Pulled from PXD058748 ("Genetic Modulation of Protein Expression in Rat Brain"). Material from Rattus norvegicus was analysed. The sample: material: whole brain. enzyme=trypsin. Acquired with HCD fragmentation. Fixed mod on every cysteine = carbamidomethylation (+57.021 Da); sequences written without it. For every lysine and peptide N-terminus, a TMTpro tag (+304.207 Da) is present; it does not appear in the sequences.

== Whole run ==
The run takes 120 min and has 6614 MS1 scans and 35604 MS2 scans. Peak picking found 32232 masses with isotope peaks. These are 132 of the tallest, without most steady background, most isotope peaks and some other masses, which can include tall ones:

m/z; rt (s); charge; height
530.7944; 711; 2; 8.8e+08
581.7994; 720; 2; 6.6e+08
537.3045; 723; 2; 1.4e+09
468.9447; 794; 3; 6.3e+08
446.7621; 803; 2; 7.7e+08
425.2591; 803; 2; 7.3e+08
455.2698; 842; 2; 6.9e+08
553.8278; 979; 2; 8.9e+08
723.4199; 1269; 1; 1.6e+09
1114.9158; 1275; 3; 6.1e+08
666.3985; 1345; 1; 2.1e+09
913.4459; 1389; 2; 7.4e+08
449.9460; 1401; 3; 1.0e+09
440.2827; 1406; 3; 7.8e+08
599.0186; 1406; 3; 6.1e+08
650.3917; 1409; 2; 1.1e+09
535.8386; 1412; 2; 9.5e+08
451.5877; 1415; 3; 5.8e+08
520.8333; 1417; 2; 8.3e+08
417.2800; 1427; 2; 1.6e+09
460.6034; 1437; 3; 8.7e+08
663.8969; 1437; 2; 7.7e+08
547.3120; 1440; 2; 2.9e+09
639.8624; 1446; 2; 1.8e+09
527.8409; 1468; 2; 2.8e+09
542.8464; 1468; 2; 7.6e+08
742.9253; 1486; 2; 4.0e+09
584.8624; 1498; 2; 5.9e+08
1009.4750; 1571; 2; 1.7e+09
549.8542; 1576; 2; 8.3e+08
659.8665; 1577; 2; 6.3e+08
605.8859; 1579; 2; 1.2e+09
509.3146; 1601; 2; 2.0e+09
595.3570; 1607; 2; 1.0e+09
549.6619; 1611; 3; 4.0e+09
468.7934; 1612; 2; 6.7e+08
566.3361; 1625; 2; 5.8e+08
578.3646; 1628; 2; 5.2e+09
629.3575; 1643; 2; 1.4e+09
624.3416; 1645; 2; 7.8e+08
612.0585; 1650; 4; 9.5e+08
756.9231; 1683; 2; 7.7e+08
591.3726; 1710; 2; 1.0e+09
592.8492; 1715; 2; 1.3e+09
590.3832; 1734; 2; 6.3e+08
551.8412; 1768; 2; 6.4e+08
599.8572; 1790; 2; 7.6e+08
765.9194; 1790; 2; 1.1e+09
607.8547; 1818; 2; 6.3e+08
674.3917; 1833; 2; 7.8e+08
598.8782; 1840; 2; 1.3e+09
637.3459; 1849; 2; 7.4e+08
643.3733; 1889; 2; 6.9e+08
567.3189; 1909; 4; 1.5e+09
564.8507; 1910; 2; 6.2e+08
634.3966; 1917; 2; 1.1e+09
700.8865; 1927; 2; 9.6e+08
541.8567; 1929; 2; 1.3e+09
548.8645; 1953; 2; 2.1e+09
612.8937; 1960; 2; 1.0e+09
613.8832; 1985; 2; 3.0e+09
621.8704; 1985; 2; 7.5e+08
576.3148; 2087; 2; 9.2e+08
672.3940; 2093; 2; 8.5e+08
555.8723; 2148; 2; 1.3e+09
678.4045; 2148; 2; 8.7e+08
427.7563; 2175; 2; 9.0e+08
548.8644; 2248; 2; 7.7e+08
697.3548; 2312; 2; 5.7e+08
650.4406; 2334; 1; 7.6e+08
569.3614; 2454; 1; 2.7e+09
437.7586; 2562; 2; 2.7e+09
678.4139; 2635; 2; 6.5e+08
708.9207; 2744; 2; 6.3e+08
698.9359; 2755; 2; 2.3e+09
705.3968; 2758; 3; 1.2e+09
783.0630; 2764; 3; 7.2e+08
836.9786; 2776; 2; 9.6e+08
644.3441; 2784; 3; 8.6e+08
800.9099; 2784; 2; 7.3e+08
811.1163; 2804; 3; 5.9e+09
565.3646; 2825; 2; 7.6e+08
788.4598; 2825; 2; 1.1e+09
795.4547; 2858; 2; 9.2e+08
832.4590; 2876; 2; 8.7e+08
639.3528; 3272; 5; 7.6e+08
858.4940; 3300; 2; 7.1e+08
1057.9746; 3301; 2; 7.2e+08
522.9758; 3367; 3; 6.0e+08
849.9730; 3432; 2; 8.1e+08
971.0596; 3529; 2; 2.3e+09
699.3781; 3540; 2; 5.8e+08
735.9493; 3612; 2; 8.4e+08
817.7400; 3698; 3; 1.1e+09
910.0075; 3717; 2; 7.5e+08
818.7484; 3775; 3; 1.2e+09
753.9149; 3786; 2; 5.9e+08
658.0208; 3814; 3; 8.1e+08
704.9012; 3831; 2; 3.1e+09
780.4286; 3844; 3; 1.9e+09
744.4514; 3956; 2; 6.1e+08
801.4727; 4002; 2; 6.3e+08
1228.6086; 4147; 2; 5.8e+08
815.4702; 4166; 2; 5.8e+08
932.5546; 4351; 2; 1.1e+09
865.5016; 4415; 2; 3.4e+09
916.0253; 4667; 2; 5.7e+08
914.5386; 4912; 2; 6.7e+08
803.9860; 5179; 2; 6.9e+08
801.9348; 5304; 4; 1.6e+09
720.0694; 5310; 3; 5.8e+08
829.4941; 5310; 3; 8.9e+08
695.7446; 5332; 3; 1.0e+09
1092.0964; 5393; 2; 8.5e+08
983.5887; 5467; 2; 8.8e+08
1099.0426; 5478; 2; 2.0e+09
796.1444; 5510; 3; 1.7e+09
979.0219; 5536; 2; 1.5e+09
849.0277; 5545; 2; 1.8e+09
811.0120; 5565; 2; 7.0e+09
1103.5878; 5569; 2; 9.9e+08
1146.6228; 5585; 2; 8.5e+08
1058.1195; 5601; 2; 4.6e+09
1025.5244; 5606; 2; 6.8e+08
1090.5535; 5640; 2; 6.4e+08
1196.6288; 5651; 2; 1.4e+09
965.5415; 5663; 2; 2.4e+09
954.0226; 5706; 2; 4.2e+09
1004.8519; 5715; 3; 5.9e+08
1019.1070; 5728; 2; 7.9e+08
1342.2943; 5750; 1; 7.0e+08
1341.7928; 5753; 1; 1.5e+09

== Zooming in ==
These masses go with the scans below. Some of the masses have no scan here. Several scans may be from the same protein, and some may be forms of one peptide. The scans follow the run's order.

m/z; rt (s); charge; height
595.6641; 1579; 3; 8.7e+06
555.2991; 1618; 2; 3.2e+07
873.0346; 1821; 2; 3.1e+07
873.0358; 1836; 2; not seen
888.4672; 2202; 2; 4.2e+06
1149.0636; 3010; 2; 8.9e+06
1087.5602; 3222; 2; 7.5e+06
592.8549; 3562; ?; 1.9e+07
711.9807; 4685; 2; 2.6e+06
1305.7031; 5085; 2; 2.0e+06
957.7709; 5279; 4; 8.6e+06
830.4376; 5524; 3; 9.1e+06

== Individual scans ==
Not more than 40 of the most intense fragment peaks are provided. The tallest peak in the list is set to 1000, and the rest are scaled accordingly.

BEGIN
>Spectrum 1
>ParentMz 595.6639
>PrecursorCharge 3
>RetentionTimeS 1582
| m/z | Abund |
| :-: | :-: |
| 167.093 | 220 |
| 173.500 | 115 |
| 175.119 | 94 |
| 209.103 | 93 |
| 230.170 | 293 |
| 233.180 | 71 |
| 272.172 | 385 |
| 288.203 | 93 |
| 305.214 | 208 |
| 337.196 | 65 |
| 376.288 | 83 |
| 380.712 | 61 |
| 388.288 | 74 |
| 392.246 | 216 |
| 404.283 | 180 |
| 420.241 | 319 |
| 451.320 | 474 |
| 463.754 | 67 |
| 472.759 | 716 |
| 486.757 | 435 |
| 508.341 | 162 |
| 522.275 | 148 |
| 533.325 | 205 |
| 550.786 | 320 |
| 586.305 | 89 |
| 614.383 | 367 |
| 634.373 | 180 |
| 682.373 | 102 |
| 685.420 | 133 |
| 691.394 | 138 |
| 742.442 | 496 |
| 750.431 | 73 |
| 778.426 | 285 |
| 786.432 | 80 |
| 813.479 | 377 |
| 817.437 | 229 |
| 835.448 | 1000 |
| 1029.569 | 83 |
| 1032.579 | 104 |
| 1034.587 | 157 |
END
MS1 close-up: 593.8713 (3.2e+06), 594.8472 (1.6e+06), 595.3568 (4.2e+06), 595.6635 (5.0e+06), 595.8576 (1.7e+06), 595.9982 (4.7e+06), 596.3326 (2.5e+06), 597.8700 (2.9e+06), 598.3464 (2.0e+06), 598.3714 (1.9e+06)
Plausible peptides:
- DLTGSGHAGAYK, 0.99
Protein: D-glutamate cyclase, mitochondrial (Dglucy, D4A9W3)
Peak assignments: internal HA = 209.103 | tag ion = 305.214 | a1 = 392.246 | b1 = 420.241 | y1 = 451.320 | b7²⁺ = 486.757 | b8²⁺ = 522.275 | b2 = 533.325 | b9²⁺ = 550.786 | b10²⁺ = 586.305 | y2 = 614.383 | b3 = 634.373 | y3 = 685.420 | b4 = 691.394 | y4 = 742.442 | a5 = 750.431 | b5 = 778.426 | y5 = 813.479 | b6-H2O = 817.437 | b6 = 835.448

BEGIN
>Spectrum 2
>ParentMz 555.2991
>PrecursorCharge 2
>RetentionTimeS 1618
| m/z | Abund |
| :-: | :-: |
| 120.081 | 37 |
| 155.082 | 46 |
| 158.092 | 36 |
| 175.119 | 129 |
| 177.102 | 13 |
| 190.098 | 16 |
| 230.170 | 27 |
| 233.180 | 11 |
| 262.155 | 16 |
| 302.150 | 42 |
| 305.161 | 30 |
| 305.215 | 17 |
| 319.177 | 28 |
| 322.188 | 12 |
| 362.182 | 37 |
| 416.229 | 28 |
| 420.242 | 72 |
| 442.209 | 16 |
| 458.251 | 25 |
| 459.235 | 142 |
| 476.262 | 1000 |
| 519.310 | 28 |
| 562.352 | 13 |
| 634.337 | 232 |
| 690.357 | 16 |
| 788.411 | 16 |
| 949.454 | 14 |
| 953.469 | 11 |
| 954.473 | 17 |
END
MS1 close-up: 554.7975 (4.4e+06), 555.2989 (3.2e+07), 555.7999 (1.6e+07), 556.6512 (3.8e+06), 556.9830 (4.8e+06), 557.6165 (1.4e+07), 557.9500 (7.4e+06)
Plausible peptides:
- DVDPGFR, 0.95
Protein: Myb-binding protein 1A (Mybbp1a, O35821)
Peak assignments: immonium F = 120.081 | internal PG = 155.082 | y1-NH3 = 158.092 | y1 = 175.119 | internal PGF = 302.150 | y2-NH3 = 305.161 | tag ion = 305.215 | y2 = 322.188 | y3-NH3 = 362.182 | b1 = 420.242 | y4-H2O = 458.251 | y4-NH3 = 459.235 | y4 = 476.262 | b2 = 519.310 | b3 = 634.337 | y6 = 690.357 | b5 = 788.411

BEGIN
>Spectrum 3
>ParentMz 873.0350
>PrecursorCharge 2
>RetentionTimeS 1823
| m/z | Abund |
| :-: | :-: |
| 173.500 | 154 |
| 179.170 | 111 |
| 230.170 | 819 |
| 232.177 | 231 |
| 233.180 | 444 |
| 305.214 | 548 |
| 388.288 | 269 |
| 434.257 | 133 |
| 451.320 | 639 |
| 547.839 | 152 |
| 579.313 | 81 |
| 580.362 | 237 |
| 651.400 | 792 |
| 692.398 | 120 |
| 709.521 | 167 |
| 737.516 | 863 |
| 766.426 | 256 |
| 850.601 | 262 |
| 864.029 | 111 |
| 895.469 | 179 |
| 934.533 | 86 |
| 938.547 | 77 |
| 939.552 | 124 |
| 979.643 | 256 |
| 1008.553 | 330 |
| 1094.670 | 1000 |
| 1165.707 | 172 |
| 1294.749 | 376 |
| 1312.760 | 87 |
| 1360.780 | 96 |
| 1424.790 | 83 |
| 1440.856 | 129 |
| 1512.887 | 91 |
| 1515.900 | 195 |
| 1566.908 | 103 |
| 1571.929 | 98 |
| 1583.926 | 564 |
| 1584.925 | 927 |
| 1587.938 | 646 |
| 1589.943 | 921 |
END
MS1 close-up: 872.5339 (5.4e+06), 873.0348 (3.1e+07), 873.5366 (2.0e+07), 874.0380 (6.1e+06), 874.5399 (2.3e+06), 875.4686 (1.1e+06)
Plausible peptides:
- KLEDAEK, 0.99
Protein: Sodium-driven chloride bicarbonate exchanger (Slc4a10, Q80ZA5)
Peak assignments: tag ion = 305.214 | y1 = 451.320 | b4²⁺ = 547.839 | y2 = 580.362 | y3 = 651.400 | a1 = 709.521 | b1 = 737.516 | y4 = 766.426 | b2 = 850.601 | precursor-H2O²⁺ = 864.029 | y5 = 895.469 | b3 = 979.643 | y6 = 1008.553 | b4 = 1094.670 | b5 = 1165.707 | b6 = 1294.749

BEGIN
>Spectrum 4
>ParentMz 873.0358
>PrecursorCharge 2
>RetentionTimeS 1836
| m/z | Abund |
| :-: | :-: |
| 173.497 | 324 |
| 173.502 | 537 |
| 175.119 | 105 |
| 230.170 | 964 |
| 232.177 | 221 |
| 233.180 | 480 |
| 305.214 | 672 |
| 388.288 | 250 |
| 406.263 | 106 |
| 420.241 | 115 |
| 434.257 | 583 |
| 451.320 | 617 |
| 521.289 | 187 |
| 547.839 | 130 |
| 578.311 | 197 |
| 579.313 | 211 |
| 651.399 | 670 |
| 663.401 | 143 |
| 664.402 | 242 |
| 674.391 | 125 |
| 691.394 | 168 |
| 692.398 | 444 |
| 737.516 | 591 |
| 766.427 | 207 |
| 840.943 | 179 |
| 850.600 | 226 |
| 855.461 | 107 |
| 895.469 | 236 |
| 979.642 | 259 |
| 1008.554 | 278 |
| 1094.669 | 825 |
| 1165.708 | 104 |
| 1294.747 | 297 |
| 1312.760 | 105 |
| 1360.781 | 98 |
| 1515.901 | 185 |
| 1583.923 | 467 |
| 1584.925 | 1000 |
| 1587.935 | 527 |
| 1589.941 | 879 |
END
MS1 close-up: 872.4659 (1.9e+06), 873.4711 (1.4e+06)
Same precursor as scan 3 and at about the same time. Shared peaks include that scan's b4²⁺, b5, b6, y1, y3, y4, y5 and y6.
Plausible peptides:
- KLEDAEK, 0.99
Protein: Sodium-driven chloride bicarbonate exchanger (Slc4a10, Q80ZA5)
Peak assignments: tag ion = 305.214 | y1 = 451.320 | b4²⁺ = 547.839 | y3 = 651.399 | b1 = 737.516 | y4 = 766.427 | b2 = 850.600 | y5 = 895.469 | b3 = 979.642 | y6 = 1008.554 | b4 = 1094.669 | b5 = 1165.708 | b6 = 1294.747

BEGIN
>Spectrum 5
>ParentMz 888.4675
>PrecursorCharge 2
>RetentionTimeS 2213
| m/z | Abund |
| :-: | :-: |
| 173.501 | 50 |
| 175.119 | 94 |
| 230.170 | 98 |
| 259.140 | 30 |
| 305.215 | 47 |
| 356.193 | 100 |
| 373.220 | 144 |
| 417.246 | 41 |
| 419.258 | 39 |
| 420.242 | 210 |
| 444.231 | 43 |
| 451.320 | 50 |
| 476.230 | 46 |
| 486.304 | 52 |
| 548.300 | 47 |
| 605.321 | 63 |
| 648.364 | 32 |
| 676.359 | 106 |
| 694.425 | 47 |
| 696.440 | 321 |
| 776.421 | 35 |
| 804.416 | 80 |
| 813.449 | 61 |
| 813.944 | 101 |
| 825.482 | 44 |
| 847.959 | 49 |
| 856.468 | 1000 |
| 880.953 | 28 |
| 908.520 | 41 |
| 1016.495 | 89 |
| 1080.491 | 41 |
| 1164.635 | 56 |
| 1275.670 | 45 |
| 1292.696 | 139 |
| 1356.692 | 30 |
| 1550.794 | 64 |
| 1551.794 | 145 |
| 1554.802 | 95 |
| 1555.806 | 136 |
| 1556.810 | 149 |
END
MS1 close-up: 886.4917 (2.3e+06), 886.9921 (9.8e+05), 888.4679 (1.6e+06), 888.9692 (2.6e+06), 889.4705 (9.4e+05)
Plausible peptides:
- DQGAQM(+15.99)EPLLPTR, 0.99
Protein: Sodium-driven chloride bicarbonate exchanger (Slc4a10, Q80ZA5)
Peak assignments: y1 = 175.119 | y2-NH3 = 259.140 | tag ion = 305.215 | y3-NH3 = 356.193 | y3 = 373.220 | b1 = 420.242 | y4 = 486.304 | b2 = 548.300 | b3 = 605.321 | a4 = 648.364 | b4 = 676.359 | y6 = 696.440 | a5 = 776.421 | b5 = 804.416 | y7 = 825.482 | precursor-CH4SO²⁺ = 856.468 | y8-CH4SO = 908.520 | b7-CH4SO = 1016.495 | b7 = 1080.491 | y11-CH4SO = 1164.635 | y12-CH4SO = 1292.696 | y12 = 1356.692

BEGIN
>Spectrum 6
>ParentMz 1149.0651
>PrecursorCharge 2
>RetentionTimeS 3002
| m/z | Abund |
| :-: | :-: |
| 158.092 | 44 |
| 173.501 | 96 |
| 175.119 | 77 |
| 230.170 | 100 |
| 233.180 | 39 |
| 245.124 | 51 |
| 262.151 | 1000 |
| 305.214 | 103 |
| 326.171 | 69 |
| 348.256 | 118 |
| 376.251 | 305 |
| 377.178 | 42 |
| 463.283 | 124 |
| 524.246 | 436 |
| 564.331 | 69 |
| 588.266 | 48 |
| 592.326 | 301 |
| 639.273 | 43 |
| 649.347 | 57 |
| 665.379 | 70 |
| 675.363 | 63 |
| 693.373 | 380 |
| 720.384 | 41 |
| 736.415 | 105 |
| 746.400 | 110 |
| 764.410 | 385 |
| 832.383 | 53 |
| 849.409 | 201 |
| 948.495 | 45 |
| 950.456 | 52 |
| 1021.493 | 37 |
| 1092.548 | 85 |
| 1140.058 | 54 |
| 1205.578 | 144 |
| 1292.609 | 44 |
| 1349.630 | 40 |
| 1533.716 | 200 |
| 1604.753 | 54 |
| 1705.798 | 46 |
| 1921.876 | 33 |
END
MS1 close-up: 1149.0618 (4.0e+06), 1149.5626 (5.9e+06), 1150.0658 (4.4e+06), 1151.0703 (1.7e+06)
Plausible peptides:
- ASETAPSGSPSATPLDFDSR, 0.99
Protein: Eukaryotic translation initiation factor 4 gamma, 3 (Predicted), isoform CRA_b (Eif4g3_predicted, A6ITF6)
Peak assignments: y1-NH3 = 158.092 | y1 = 175.119 | y2-NH3 = 245.124 | y2 = 262.151 | tag ion = 305.214 | internal PLD = 326.171 | a1 = 348.256 | b1 = 376.251 | y3 = 377.178 | b2 = 463.283 | y4 = 524.246 | a3 = 564.331 | internal PLDFD = 588.266 | b3 = 592.326 | y5 = 639.273 | a4 = 665.379 | b4-H2O = 675.363 | b4 = 693.373 | a5 = 736.415 | b5-H2O = 746.400 | b5 = 764.410 | y7-NH3 = 832.383 | y7 = 849.409 | b7 = 948.495 | y8 = 950.456 | y9 = 1021.493 | b9 = 1092.548 | precursor-H2O²⁺ = 1140.058 | y11 = 1205.578 | y12 = 1292.609 | y13 = 1349.630 | y15 = 1533.716 | y16 = 1604.753 | y17 = 1705.798 | y19 = 1921.876

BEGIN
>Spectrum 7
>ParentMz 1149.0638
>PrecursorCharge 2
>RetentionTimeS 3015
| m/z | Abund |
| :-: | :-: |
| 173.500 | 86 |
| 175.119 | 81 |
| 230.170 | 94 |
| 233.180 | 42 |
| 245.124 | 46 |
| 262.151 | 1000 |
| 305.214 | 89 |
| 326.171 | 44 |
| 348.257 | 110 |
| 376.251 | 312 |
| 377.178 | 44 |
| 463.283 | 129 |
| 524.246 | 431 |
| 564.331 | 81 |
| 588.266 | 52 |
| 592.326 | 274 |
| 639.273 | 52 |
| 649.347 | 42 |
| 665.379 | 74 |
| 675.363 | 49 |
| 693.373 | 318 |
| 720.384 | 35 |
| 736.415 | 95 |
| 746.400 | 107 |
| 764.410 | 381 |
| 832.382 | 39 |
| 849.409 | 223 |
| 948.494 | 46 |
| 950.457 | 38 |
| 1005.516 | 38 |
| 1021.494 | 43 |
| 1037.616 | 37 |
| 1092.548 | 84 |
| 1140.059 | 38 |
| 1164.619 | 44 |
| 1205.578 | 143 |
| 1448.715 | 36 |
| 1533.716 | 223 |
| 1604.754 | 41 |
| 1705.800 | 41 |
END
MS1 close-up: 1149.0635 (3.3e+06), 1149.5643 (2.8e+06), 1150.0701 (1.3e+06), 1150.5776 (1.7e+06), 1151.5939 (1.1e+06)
Same precursor as scan 6 and at about the same time. Recurring here: scan 6's y5, y7, y8, y9, y11, y15, y16 and y17.
Plausible peptides:
- ASETAPSGSPSATPLDFDSR, 0.99
Protein: Eukaryotic translation initiation factor 4 gamma, 3 (Predicted), isoform CRA_b (Eif4g3_predicted, A6ITF6)
Peak assignments: y1 = 175.119 | y2-NH3 = 245.124 | y2 = 262.151 | tag ion = 305.214 | internal PLD = 326.171 | a1 = 348.257 | b1 = 376.251 | y3 = 377.178 | b2 = 463.283 | y4 = 524.246 | a3 = 564.331 | internal PLDFD = 588.266 | b3 = 592.326 | y5 = 639.273 | a4 = 665.379 | b4-H2O = 675.363 | b4 = 693.373 | a5 = 736.415 | b5-H2O = 746.400 | b5 = 764.410 | y7-NH3 = 832.382 | y7 = 849.409 | b7 = 948.494 | y8 = 950.457 | b8 = 1005.516 | y9 = 1021.494 | b9 = 1092.548 | precursor-H2O²⁺ = 1140.059 | y11 = 1205.578 | b13 = 1448.715 | y15 = 1533.716 | y16 = 1604.754 | y17 = 1705.800

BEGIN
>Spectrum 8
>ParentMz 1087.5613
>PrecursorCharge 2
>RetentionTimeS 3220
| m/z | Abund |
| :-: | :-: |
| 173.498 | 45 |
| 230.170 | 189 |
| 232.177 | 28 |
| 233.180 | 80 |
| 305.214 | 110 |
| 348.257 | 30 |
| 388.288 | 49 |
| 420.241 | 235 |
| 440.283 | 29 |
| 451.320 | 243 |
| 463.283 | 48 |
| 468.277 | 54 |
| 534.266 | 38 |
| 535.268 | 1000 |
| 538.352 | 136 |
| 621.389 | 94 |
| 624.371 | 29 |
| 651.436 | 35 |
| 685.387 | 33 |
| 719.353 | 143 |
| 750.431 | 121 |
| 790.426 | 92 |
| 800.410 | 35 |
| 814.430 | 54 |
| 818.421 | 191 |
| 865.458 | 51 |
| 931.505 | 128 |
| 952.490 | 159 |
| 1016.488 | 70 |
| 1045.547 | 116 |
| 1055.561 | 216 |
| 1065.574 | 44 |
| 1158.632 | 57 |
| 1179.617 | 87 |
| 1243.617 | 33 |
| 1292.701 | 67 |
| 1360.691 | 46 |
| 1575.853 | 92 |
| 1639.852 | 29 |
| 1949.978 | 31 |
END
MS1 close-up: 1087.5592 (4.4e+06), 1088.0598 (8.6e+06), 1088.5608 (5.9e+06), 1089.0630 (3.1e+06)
Plausible peptides:
- DDPSVINISDEM(+15.99)SK, 0.99
Protein: Sodium-driven chloride bicarbonate exchanger (Slc4a10, Q80ZA5)
Peak assignments: tag ion = 305.214 | b1 = 420.241 | y1 = 451.320 | b2 = 535.268 | y2 = 538.352 | y3-CH4SO = 621.389 | internal PSVINI = 624.371 | y3 = 685.387 | b4 = 719.353 | y4-CH4SO = 750.431 | a5 = 790.426 | b5-H2O = 800.410 | y4 = 814.430 | b5 = 818.421 | y5-CH4SO = 865.458 | b6 = 931.505 | y6-CH4SO = 952.490 | y6 = 1016.488 | b7 = 1045.547 | precursor-CH4SO²⁺ = 1055.561 | y7-CH4SO = 1065.574 | b8 = 1158.632 | y8-CH4SO = 1179.617 | y8 = 1243.617 | y9-CH4SO = 1292.701 | b10 = 1360.691 | y12-CH4SO = 1575.853 | y12 = 1639.852

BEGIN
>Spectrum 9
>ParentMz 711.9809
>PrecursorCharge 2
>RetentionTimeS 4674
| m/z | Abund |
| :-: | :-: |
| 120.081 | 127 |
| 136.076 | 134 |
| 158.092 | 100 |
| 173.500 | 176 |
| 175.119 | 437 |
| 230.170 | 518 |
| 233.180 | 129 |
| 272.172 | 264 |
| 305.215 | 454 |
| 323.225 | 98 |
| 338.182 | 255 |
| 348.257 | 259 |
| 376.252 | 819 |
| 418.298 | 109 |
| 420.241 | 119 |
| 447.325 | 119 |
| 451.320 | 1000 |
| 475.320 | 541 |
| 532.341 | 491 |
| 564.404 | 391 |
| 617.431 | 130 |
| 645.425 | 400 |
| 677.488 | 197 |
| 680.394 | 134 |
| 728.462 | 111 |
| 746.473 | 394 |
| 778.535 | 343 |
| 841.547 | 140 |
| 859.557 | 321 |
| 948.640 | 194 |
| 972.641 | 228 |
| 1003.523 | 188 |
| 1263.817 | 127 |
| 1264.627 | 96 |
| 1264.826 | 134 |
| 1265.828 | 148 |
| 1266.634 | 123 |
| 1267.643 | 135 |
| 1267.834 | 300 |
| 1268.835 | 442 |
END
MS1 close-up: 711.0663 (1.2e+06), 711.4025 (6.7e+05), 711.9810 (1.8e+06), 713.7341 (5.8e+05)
Plausible peptides:
- AVGITLIK, 0.99
Protein: Glycerol-3-phosphate dehydrogenase [NAD(+)] (Gpd1l, D3ZAP9)
Peak assignments: tag ion = 305.215 | a1 = 348.257 | b1 = 376.252 | a2 = 447.325 | y1 = 451.320 | b2 = 475.320 | b3 = 532.341 | y2 = 564.404 | a4 = 617.431 | b4 = 645.425 | y3 = 677.488 | b5-H2O = 728.462 | b5 = 746.473 | y4 = 778.535 | b6-H2O = 841.547 | b6 = 859.557 | y6 = 948.640 | b7 = 972.641

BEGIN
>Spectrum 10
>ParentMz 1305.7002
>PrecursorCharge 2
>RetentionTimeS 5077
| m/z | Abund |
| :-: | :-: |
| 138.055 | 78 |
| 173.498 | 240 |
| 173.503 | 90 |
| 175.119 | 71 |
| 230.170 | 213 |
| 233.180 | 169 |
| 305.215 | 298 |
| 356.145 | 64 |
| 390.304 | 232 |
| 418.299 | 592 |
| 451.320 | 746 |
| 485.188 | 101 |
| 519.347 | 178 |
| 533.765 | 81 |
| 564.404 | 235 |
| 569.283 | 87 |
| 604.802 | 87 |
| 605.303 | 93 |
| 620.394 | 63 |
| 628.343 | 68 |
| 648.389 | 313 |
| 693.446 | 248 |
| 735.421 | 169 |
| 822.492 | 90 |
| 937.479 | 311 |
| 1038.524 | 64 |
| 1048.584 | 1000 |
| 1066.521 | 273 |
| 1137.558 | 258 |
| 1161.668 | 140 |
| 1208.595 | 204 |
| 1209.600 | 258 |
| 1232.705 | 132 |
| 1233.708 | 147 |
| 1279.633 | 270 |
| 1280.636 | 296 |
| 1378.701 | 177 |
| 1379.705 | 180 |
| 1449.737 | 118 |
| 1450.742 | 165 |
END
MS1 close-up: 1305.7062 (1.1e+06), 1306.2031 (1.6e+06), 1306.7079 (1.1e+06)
Plausible peptides:
- LTESSDEAAAVALPEEELK, 0.99
Protein: Rab3 GTPase-activating protein catalytic subunit (Rab3gap1, F1LP59)
Peak assignments: tag ion = 305.215 | internal PEE = 356.145 | a1 = 390.304 | b1 = 418.299 | y1 = 451.320 | internal PEEE = 485.188 | b2 = 519.347 | y2 = 564.404 | a3 = 620.394 | b3 = 648.389 | y3 = 693.446 | b4 = 735.421 | y4 = 822.492 | b6 = 937.479 | a7 = 1038.524 | y6 = 1048.584 | b7 = 1066.521 | b8 = 1137.558 | y7 = 1161.668 | b9 = 1208.595 | b9 M+1 = 1209.600 | y8 = 1232.705 | y8 M+1 = 1233.708 | b10 = 1279.633 | b10 M+1 = 1280.636 | b11 = 1378.701 | b11 M+1 = 1379.705 | b12 = 1449.737 | b12 M+1 = 1450.742

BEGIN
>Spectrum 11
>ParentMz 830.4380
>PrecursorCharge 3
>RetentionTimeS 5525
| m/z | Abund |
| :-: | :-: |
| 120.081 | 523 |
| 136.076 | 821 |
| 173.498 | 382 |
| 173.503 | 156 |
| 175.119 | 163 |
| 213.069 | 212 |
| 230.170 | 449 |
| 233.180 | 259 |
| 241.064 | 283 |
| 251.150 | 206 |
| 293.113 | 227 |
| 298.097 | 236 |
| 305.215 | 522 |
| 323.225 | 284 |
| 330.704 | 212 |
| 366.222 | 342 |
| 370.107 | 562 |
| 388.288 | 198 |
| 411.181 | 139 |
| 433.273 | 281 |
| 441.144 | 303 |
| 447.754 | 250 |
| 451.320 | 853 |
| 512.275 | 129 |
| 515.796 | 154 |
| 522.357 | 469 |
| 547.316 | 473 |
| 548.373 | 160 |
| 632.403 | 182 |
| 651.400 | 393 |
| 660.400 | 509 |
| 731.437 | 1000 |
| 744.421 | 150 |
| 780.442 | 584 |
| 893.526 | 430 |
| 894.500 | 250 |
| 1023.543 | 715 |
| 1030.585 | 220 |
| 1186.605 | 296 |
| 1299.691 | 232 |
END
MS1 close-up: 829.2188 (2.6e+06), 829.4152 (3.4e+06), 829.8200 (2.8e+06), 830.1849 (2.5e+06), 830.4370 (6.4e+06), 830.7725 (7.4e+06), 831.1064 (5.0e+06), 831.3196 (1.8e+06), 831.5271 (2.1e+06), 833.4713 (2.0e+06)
Plausible peptides:
- QNIAYEYLCHLEEAK, 0.99
Protein: IQ motif containing GTPase activating protein 2 (Iqgap2, A0A8I6AM38)
Peak assignments: immonium Y = 136.076 | internal HL = 251.150 | internal YE = 293.113 | internal CH = 298.097 | tag ion = 305.215 | internal LCH = 411.181 | b1 = 433.273 | y1 = 451.320 | y6²⁺ = 515.796 | y2 = 522.357 | b2 = 547.316 | a3 = 632.403 | y3 = 651.400 | b3 = 660.400 | b4 = 731.437 | y4 = 780.442 | y5 = 893.526 | b5 = 894.500 | b6 = 1023.543 | y6 = 1030.585 | b7 = 1186.605 | b8 = 1299.691

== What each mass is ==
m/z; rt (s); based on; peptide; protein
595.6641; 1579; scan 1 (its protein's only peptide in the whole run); DLTGSGHAGAYK; Dglucy (rests on one peptide)
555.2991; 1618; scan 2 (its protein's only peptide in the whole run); DVDPGFR; Mybbp1a (rests on one peptide)
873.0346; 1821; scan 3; KLEDAEK; Slc4a10
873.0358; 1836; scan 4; KLEDAEK; Slc4a10
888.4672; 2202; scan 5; DQGAQM(+15.99)EPLLPTR; Slc4a10
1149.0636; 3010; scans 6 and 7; ASETAPSGSPSATPLDFDSR; Eukaryotic translation initiation factor 4 gamma, 3 (Predicted), isoform CRA_b (A6ITF6)
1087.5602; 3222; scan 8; DDPSVINISDEM(+15.99)SK; Slc4a10
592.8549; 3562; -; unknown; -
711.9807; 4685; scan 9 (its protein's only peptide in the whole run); AVGITLIK; Gpd1l (rests on one peptide)
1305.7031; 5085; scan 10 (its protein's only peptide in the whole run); LTESSDEAAAVALPEEELK; Rab3gap1 (rests on one peptide)
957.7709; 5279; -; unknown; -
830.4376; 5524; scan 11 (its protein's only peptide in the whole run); QNIAYEYLCHLEEAK; Iqgap2 (rests on one peptide)

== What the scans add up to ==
- Scans 3, 4, 5 and 8: 3 peptides of Sodium-driven chloride bicarbonate exchanger (Slc4a10, Q80ZA5). These scans cover residues 5-17, 1045-1051 and 1076-1089 of its 1117 residues.